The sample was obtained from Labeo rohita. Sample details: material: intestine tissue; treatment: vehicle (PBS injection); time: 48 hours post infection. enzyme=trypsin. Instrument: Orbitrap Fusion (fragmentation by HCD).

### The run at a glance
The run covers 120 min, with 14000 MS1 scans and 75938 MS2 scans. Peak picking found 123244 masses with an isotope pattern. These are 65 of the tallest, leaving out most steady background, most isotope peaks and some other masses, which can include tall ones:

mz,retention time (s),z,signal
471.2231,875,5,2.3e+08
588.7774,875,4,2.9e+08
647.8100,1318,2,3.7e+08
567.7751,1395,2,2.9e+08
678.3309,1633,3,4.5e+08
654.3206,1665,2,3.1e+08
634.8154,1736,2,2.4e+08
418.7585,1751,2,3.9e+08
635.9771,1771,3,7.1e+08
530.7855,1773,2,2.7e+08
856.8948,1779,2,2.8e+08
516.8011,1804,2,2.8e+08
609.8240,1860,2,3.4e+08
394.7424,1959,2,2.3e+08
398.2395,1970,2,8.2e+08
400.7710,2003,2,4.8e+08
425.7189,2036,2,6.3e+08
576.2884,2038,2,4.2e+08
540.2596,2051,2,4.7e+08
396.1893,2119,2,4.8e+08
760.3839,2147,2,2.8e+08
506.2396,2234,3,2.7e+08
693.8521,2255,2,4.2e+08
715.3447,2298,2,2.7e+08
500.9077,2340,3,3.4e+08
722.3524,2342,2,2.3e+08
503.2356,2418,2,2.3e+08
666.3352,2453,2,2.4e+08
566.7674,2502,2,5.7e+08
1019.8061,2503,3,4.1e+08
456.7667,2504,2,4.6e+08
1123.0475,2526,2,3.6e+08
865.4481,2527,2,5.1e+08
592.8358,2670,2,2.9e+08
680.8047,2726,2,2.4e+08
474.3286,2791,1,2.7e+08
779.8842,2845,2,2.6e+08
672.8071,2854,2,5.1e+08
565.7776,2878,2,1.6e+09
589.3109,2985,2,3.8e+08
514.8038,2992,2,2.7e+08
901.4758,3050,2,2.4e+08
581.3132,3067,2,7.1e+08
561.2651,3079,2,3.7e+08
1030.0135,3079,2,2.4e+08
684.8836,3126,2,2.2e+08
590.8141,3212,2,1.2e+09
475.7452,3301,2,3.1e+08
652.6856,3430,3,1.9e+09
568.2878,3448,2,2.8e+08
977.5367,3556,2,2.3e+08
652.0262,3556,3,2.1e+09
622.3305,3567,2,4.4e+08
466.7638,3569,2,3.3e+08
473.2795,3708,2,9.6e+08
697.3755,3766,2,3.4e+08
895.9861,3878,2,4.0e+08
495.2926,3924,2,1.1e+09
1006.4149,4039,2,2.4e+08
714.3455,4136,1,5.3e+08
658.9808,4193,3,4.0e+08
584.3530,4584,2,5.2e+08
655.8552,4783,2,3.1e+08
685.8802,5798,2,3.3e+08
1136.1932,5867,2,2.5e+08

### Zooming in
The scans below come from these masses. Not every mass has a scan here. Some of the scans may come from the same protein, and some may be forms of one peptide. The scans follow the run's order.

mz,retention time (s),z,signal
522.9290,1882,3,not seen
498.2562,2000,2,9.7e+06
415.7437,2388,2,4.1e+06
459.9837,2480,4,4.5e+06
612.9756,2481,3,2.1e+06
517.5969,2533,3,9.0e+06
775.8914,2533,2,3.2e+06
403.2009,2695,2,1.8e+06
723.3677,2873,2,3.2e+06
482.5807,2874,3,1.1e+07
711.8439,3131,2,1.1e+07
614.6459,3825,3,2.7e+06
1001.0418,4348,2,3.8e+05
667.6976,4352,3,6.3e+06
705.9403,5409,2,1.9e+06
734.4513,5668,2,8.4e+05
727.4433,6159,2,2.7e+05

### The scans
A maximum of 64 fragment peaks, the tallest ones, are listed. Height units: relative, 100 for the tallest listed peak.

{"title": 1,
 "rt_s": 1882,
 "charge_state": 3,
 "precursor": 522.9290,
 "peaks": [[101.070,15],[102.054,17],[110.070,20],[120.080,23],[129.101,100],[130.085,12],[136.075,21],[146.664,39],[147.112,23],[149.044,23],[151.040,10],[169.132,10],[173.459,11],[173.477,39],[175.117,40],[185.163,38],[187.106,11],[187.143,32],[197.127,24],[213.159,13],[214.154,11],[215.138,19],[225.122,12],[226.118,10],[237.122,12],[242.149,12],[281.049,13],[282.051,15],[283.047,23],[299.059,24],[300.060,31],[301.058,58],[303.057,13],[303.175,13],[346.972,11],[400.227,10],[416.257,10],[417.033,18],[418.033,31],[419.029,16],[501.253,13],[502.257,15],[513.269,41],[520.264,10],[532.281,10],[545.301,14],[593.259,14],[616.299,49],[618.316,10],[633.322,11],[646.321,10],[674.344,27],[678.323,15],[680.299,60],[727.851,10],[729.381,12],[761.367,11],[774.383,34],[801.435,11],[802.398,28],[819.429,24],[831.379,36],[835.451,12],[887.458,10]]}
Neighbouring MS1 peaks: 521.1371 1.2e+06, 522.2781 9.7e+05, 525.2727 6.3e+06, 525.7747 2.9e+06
Peak annotations: 175.117 y1 +R; 593.259 y5; 680.299 y6 +S; 532.281 b6; 646.321 b7 +N; 774.383 b8 +Q; 887.458 b9 +I; 400.227 y4-CH4SO; 616.299 y6-CH4SO; 729.381 y7-CH4SO; 101.070 immonium Q; 102.054 immonium E; 120.080 immonium F
Leading candidate: KFAGGANQISEAM[Oxidation]AR (0.90)

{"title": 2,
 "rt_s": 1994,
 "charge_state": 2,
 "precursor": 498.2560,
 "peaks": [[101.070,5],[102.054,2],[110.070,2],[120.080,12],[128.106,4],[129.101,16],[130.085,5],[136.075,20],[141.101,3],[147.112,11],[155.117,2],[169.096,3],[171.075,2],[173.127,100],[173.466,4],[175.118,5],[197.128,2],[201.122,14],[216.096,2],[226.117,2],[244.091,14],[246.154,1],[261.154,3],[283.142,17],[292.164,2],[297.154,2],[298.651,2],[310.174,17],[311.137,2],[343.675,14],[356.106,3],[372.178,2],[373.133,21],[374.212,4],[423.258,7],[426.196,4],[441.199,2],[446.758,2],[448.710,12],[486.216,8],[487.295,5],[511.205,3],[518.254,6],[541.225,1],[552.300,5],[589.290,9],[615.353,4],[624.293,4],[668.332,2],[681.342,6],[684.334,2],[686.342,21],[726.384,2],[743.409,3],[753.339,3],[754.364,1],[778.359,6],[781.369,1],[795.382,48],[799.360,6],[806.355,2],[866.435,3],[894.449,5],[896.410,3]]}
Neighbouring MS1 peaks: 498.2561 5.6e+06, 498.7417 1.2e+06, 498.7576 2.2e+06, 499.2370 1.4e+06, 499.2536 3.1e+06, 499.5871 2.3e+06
Peak annotations: 147.112 y1 +K; 310.174 y2 +Y; 423.258 y3 +I; 552.300 y4 +E; 681.342 y5 +E; 795.382 y6 +N; 894.449 y7 +V; 201.122 b2 +TV; 129.101 y1-H2O; 130.085 y1-NH3; 292.164 y2-H2O; 778.359 y6-NH3; 297.154 b3-H2O; 426.196 b4-H2O; 173.127 a2; 216.096 int NE-CO; 244.091 int NE; 373.133 int NEE; 486.216 int NEEI; 102.054 immonium E; 136.075 immonium Y
Leading candidate: TVNEEIYK (0.99)

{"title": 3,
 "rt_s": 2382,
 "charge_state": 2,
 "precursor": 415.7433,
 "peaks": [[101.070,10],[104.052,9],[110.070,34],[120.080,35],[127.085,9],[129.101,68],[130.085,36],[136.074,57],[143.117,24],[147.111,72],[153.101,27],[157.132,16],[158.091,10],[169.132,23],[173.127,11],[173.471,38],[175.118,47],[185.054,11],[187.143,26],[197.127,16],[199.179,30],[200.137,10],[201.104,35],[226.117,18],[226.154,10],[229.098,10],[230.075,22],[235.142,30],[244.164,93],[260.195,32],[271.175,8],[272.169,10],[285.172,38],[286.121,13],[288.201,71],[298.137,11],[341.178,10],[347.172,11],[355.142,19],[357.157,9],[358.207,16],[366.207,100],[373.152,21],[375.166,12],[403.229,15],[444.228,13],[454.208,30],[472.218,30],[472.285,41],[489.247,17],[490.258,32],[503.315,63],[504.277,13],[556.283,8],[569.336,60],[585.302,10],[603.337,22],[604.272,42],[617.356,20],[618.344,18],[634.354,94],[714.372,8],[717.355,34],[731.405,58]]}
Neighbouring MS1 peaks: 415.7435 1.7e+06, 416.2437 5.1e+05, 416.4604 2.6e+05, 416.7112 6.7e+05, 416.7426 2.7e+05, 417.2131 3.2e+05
Peak annotations: 147.111 y1 +K; 260.195 y2 +I; 503.315 y5 +GSV; 634.354 y6 +M; 731.405 y7 +P; 366.207 y7^2; 197.127 b2 +VP; 472.218 b5 +MGS; 129.101 y1-H2O; 130.085 y1-NH3; 454.208 b5-H2O; 169.132 a2; 286.121 int PMG; 373.152 int PMGS; 375.166 int MGSV; 585.302 int PMGSVI; 104.052 immonium M
Leading candidate: VPMGSVIK (0.99)

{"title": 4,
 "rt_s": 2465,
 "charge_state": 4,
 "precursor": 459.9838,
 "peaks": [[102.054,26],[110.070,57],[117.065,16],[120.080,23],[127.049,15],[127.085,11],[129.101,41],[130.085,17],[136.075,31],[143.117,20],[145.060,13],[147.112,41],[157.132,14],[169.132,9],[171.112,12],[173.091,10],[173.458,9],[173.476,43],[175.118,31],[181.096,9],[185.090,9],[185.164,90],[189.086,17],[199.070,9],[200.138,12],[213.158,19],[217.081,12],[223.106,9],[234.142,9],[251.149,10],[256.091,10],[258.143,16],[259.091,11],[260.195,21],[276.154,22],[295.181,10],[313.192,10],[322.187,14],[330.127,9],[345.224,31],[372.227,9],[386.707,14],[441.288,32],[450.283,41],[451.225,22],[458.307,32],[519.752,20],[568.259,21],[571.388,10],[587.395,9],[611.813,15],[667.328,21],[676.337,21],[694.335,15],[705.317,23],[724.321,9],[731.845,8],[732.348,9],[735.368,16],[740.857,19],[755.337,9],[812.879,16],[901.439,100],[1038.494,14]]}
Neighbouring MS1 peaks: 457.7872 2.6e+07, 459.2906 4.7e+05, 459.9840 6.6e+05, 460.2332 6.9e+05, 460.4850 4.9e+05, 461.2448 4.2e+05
Peak annotations: 147.112 y1 +K; 276.154 y2 +E; 568.259 y4 +YE; 705.317 y5 +H; 901.439 y7 +PV; 451.225 y7^2; 1038.494 y8 +H; 519.752 y8^2; 611.813 y10^2 +AL; 676.337 y11^2 +E; 740.857 y12^2 +E; 812.879 y14^2 +GS; 213.158 b2 +VL; 129.101 y1-H2O; 130.085 y1-NH3; 258.143 y2-H2O; 667.328 y11-H2O^2; 731.845 y12-H2O^2; 732.348 y12-NH3^2; 185.164 a2; 117.065 int GS-CO; 127.049 int GS-H2O; 143.117 int LG-CO; 145.060 int GS; 171.112 int LG; 189.086 int SE-CO; 199.070 int SE-H2O; 217.081 int SE; 251.149 int LH; 259.091 int EE; 322.187 int ALH; 330.127 int EEA; 755.337 int PVHYEE; 102.054 immonium E; 110.070 immonium H; 136.075 immonium Y
Leading candidate: VLGSEEALHPVHYEEK (0.99)

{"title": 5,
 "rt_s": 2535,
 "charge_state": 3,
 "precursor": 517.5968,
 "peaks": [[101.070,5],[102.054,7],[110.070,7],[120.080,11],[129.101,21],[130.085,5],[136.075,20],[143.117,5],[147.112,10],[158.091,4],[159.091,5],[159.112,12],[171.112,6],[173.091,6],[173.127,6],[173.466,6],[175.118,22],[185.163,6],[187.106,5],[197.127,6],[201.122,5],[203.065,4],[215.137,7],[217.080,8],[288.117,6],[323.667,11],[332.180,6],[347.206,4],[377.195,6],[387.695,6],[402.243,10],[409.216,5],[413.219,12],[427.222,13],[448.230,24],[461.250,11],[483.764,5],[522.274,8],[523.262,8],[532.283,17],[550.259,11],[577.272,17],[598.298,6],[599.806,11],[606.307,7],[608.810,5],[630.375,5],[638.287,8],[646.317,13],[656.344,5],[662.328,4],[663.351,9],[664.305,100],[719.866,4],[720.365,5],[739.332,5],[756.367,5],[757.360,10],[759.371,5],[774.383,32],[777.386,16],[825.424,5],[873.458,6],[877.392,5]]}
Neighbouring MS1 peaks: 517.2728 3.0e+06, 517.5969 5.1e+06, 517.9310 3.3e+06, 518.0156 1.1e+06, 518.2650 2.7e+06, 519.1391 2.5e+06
Against scan 1, the neutral mass is about 16.00 Da lighter. The peaks in common include scan 1's b6, b8 and y1. Shifted by that mass: that scan's y5 to 577.272, y6 to 664.305.
Peak annotations: 175.118 y1 +R; 377.195 y3 +MA; 448.230 y4 +A; 577.272 y5 +E; 664.305 y6 +S; 777.386 y7 +I; 347.206 b3 +KFA; 461.250 b5 +GG; 532.283 b6 +A; 323.667 b7^2 +N; 774.383 b8 +Q; 387.695 b8^2; 158.091 y1-NH3; 759.371 y7-H2O; 756.367 b8-H2O; 757.360 b8-NH3; 173.127 int IS-CO; 201.122 int IS; 217.080 int SE; 288.117 int SEA; 101.070 immonium Q; 102.054 immonium E; 120.080 immonium F
Leading candidate: KFAGGANQISEAMAR (0.99)

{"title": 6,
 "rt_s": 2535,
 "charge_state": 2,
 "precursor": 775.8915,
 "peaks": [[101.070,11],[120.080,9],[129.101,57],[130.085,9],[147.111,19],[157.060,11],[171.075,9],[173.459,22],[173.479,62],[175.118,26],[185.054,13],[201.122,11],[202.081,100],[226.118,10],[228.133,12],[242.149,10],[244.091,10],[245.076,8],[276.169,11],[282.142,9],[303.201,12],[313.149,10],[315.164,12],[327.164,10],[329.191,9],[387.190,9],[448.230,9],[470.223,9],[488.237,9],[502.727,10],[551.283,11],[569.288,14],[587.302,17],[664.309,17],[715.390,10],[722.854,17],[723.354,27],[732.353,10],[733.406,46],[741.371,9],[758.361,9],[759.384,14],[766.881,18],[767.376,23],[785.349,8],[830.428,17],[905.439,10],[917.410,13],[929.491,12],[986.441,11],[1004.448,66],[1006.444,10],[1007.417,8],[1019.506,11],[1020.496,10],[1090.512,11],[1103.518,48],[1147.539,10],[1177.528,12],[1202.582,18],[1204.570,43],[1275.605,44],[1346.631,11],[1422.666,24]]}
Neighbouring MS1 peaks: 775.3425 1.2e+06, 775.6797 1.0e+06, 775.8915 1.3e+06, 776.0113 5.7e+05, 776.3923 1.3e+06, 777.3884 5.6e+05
The same neutral mass as scan 5, at another charge and at about the same time. Recurring here: that scan's y1, y4 and y6.
Peak annotations: 175.118 y1 +R; 448.230 y4 +AMA; 664.309 y6 +SE; 905.439 y8 +QI; 1019.506 y9 +N; 1090.512 y10 +A; 1147.539 y11 +G; 1204.570 y12 +G; 1275.605 y13 +A; 1422.666 y14 +F; 276.169 b2 +KF; 759.384 y7-H2O; 329.191 b3-H2O; 766.881 prec-H2O^2; 767.376 prec-NH3^2; 101.070 immonium Q; 120.080 immonium F
Leading candidate: KFAGGANQISEAMAR (0.99)

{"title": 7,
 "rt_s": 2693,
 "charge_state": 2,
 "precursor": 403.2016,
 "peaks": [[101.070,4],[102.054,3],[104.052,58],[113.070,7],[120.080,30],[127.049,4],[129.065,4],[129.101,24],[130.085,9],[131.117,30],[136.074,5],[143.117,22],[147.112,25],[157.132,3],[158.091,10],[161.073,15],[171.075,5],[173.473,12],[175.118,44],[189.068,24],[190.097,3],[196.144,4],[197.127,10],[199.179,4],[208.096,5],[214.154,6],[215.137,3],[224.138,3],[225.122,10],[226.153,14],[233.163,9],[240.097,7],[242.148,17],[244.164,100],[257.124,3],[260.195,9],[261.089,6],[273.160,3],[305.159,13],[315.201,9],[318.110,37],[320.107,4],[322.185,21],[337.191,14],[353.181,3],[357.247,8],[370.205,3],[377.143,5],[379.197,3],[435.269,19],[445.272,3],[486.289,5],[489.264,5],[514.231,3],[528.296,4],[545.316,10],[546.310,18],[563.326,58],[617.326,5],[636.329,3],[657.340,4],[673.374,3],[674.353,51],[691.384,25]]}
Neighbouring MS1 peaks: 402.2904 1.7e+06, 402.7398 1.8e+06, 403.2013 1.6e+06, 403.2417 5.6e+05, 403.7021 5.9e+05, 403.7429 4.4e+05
Peak annotations: 147.112 y1 +K; 244.164 y2 +P; 357.247 y3 +I; 486.289 y4 +E; 617.326 y5 +M; 674.353 y6 +G; 189.068 b2 +MG; 320.107 b3 +M; 129.101 y1-H2O; 130.085 y1-NH3; 226.153 y2-H2O; 161.073 a2; 318.110 int GME; 102.054 immonium E; 104.052 immonium M
Leading candidate: MGMEIPK (0.99)

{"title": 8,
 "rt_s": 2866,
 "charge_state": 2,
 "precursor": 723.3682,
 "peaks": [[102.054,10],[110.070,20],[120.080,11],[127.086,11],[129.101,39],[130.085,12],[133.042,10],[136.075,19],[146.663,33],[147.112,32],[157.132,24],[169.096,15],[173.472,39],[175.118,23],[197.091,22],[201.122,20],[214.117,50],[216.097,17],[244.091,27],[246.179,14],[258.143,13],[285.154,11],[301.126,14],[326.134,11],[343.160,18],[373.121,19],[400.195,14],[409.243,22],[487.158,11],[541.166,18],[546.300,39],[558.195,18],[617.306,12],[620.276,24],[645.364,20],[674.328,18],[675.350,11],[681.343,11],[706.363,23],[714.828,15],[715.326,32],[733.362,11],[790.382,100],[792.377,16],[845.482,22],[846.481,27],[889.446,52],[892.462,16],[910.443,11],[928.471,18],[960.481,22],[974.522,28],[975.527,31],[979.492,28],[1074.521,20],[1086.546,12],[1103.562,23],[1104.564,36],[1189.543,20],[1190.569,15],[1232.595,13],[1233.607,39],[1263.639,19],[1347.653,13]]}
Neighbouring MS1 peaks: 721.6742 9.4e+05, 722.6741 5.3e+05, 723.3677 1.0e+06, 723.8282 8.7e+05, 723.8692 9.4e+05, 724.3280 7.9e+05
Peak annotations: 147.112 y1 +K; 246.179 y2 +V; 409.243 y3 +Y; 546.300 y4 +H; 645.364 y5 +V; 845.482 y7 +SL; 974.522 y8 +E; 1103.562 y9 +E; 1232.595 y10 +E; 214.117 b2 +VN; 343.160 b3 +E; 129.101 y1-H2O; 130.085 y1-NH3; 1086.546 y9-NH3; 197.091 b2-NH3; 326.134 b3-NH3; 400.195 int VHY; 102.054 immonium E; 110.070 immonium H; 136.075 immonium Y; 975.527 y8 iso1
Leading candidate: VNEEESLVHYVK (0.99)
Apparently also in the isolation window: C[Carbamidomethyl]PDNAVGLGC[Carbamidomethyl]VER [z=2] - 175.118 y1; 487.158 b4; 558.195 b5; 620.276 y5; 733.362 y6; 790.382 y7; 889.446 y8; 960.481 y9; 1074.521 y10

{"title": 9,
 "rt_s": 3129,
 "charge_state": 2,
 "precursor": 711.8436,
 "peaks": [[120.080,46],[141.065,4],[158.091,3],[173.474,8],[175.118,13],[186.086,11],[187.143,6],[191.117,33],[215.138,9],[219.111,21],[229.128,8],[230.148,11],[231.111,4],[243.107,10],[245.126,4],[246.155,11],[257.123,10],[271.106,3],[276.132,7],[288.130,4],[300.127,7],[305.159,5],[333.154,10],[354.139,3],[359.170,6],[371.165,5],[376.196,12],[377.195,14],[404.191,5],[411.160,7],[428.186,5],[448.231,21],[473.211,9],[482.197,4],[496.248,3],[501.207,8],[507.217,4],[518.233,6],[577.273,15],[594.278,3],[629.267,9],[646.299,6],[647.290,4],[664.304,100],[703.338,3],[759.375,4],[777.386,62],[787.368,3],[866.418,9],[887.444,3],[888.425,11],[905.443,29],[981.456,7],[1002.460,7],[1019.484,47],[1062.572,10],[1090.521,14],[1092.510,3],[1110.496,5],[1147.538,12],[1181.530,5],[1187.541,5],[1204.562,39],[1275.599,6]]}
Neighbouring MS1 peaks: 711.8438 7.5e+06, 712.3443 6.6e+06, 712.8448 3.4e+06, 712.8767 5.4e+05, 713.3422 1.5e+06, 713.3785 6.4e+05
Relative to scan 6, this peptide measures about 128.10 Da lighter. Recurring here: that scan's y4, y6, y8, y9, y10, y11, y12 and y13.
Peak annotations: 175.118 y1 +R; 246.155 y2 +A; 377.195 y3 +M; 448.231 y4 +A; 577.273 y5 +E; 664.304 y6 +S; 777.386 y7 +I; 905.443 y8 +Q; 1019.484 y9 +N; 1090.521 y10 +A; 1147.538 y11 +G; 1204.562 y12 +G; 1275.599 y13 +A; 219.111 b2 +FA; 276.132 b3 +G; 333.154 b4 +G; 404.191 b5 +A; 518.233 b6 +N; 759.375 b8 +QI; 158.091 y1-NH3; 229.128 y2-NH3; 888.425 y8-NH3; 1002.460 y9-NH3; 1187.541 y12-NH3; 594.278 y12-NH3^2; 501.207 b6-NH3; 629.267 b7-NH3; 191.117 a2; 305.159 a4; 376.196 a5; 186.086 int AN; 243.107 int NQ; 257.123 int AGGA; 300.127 int GGAN; 371.165 int GANQ; 120.080 immonium F
Leading candidate: FAGGANQISEAMAR (0.99)

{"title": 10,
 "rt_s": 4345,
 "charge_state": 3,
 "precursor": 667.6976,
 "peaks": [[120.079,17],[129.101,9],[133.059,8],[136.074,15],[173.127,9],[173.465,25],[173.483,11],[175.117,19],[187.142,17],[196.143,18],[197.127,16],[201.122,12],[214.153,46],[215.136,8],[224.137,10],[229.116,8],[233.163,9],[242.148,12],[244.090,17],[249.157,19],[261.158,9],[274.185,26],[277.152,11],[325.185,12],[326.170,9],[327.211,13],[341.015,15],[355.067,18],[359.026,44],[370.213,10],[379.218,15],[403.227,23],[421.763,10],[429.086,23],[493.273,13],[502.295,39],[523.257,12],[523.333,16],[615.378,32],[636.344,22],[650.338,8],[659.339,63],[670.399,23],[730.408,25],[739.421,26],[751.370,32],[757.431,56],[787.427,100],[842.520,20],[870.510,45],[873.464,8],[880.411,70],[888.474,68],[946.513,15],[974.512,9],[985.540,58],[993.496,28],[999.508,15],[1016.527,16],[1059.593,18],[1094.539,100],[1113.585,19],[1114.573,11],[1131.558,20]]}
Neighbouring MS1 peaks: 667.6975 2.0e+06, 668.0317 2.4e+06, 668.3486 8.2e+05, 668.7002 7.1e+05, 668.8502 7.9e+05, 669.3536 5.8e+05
Peak annotations: 175.117 y1 +R; 274.185 y2 +V; 403.227 y3 +E; 502.295 y4 +V; 615.378 y5 +L; 730.408 y6 +D; 787.427 y7 +G; 888.474 y8 +T; 1016.527 y9 +Q; 1131.558 y10 +D; 327.211 b3 +LGR; 523.333 b5 +PV; 670.399 b6 +F; 757.431 b7 +S; 379.218 b7^2; 870.510 b8 +I; 985.540 b9 +D; 493.273 b9^2; 999.508 y9-NH3; 739.421 b7-H2O; 370.213 b7-H2O^2; 842.520 a8; 173.127 int SI-CO; 197.127 int PV; 201.122 int SI; 229.116 int ID; 244.090 int DQ; 659.339 int PVFSID; 120.079 immonium F
Leading candidate: LGRPVFSIDQTGDLVEVR (0.99)
Apparently also in the isolation window: QITIEDLYNAR [z=2] - 242.148 b2; 523.257 y4; 636.344 y5; 751.370 y6; 880.411 y7; 993.496 y8; 1094.539 y9

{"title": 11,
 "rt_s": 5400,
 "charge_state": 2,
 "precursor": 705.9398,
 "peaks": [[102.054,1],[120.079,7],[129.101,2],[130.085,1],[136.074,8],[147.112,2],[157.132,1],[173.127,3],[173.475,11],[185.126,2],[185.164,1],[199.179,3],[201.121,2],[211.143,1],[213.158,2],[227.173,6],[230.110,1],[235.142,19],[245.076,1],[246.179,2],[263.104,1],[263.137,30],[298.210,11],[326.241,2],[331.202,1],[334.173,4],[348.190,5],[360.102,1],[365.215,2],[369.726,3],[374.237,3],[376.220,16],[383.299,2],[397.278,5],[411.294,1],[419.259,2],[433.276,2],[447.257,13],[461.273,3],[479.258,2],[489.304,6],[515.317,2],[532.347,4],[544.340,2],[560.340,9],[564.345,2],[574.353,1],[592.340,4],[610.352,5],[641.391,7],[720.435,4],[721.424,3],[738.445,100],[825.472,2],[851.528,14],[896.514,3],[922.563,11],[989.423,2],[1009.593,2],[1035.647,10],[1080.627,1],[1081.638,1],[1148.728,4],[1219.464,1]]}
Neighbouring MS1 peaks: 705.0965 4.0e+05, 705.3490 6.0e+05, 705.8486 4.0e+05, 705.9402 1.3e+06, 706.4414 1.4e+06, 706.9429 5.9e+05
Peak annotations: 147.112 y1 +K; 374.237 y3 +NL; 544.340 y5 +GL; 641.391 y6 +P; 738.445 y7 +P; 369.726 y7^2; 851.528 y8 +I; 922.563 y9 +A; 1035.647 y10 +L; 1148.728 y11 +I; 263.137 b2 +YV; 376.220 b3 +I; 489.304 b4 +L; 560.340 b5 +A; 129.101 y1-H2O; 130.085 y1-NH3; 721.424 y7-NH3; 235.142 a2; 532.347 a5; 157.132 int LA-CO; 185.126 int LA; 185.164 int VI-CO; 199.179 int IL-CO; 211.143 int IP; 213.158 int VI; 227.173 int IL; 298.210 int ILA; 326.241 int VIL; 365.215 int IPPG; 397.278 int VILA; 411.294 int ILAI; 479.258 int PPGLN; 592.340 int PPGLNL; 136.074 immonium Y
Leading candidate: YVILAIPPGLNLK (0.99)

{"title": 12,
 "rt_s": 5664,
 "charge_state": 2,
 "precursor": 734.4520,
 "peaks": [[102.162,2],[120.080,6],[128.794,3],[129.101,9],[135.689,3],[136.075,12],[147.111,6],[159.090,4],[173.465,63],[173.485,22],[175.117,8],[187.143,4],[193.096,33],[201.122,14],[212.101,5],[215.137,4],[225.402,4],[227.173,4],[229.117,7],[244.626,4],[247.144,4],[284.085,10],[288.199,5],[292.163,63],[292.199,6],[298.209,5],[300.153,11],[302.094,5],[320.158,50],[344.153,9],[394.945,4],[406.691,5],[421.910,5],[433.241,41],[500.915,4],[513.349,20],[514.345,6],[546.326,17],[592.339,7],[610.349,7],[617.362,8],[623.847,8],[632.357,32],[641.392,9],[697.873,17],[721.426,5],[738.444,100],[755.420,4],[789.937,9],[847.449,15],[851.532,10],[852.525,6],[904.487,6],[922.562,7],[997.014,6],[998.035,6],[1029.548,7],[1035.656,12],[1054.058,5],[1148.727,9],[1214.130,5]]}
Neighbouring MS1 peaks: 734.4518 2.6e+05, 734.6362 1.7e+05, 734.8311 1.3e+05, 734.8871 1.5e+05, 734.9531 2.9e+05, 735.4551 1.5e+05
Compared with scan 11, this peptide measures about 57.02 Da heavier. Shared peaks include scan 11's y1, y6, y7, y8, y9, y10 and y11. Shifted by that mass: that scan's b2 to 320.158, b3 to 433.241, b4 to 546.326, b5 to 617.362.
Peak annotations: 147.111 y1 +K; 641.392 y6; 738.444 y7 +P; 851.532 y8 +I; 922.562 y9 +A; 1035.656 y10 +L; 1148.727 y11 +I; 320.158 b2 +[Carbamidomethyl]-YV; 433.241 b3 +I; 546.326 b4 +L; 617.362 b5 +A; 129.101 y1-H2O; 721.426 y7-NH3; 193.096 a1; 292.163 a2; 227.173 int IL; 298.209 int ILA; 592.339 int PPGLNL; 136.075 immonium Y
Leading candidate: [Carbamidomethyl]-YVILAIPPGLNLK (0.75)

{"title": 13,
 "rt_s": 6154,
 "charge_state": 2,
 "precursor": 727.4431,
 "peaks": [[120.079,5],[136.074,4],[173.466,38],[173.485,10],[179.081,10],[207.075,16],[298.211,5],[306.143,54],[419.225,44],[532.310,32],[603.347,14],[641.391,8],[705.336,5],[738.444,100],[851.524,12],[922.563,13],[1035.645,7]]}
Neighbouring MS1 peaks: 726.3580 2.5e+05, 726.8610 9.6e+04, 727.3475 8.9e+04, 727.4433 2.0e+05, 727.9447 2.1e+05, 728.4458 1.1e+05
Compared with scan 11, this peptide measures about 43.01 Da heavier. Recurring here: that scan's y6, y7, y8, y9 and y10. Moved by the same mass: that scan's b2 to 306.143, b3 to 419.225, b4 to 532.310, b5 to 603.347.
Peak annotations: 641.391 y6; 738.444 y7 +P; 851.524 y8 +I; 922.563 y9 +A; 1035.645 y10 +L; 207.075 b1 +[Carbamyl]-Y; 306.143 b2 +V; 419.225 b3 +I; 532.310 b4 +L; 603.347 b5 +A; 179.081 a1; 298.211 int ILA; 136.074 immonium Y
Leading candidate: [Carbamyl]-YVILAIPPGLNLK (0.90)

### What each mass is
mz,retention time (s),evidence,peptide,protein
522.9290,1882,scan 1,KFAGGANQISEAM[Oxidation]AR,Amine oxidase (A0A498N7T6)
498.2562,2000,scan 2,TVNEEIYK,Amine oxidase (A0A498N7T6)
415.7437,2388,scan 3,VPMGSVIK,Amine oxidase (A0A498N7T6)
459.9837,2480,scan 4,VLGSEEALHPVHYEEK,Amine oxidase (A0A498N7T6)
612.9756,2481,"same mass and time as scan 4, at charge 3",VLGSEEALHPVHYEEK,Amine oxidase (A0A498N7T6)
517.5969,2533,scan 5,KFAGGANQISEAMAR,Amine oxidase (A0A498N7T6)
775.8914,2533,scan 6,KFAGGANQISEAMAR,Amine oxidase (A0A498N7T6)
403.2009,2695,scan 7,MGMEIPK,Amine oxidase (A0A498N7T6)
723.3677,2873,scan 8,VNEEESLVHYVK,Amine oxidase (A0A498N7T6)
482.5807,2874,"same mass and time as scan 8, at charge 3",VNEEESLVHYVK,Amine oxidase (A0A498N7T6)
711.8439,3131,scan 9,FAGGANQISEAMAR,Amine oxidase (A0A498N7T6)
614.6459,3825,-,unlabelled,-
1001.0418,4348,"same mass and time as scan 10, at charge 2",LGRPVFSIDQTGDLVEVR,Amine oxidase (A0A498N7T6)
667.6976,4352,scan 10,LGRPVFSIDQTGDLVEVR,Amine oxidase (A0A498N7T6)
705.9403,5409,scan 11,YVILAIPPGLNLK,Amine oxidase (A0A498N7T6)
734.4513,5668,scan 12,[Carbamidomethyl]-YVILAIPPGLNLK (uncertain),"Amine oxidase (A0A498N7T6), if the peptide is right"
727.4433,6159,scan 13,[Carbamyl]-YVILAIPPGLNLK,Amine oxidase (A0A498N7T6)

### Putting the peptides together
- Scans 1, 2, 3, 4, 5, 6, 7, 8, 9, 10, 11 and 13: 9 peptides of Amine oxidase (ROHU_018650, A0A498N7T6). These scans cover residues 83-94, 126-132, 210-224, 232-257, 260-272, 290-297 and 372-387 of its 501 residues. Scan 12 may belong here too.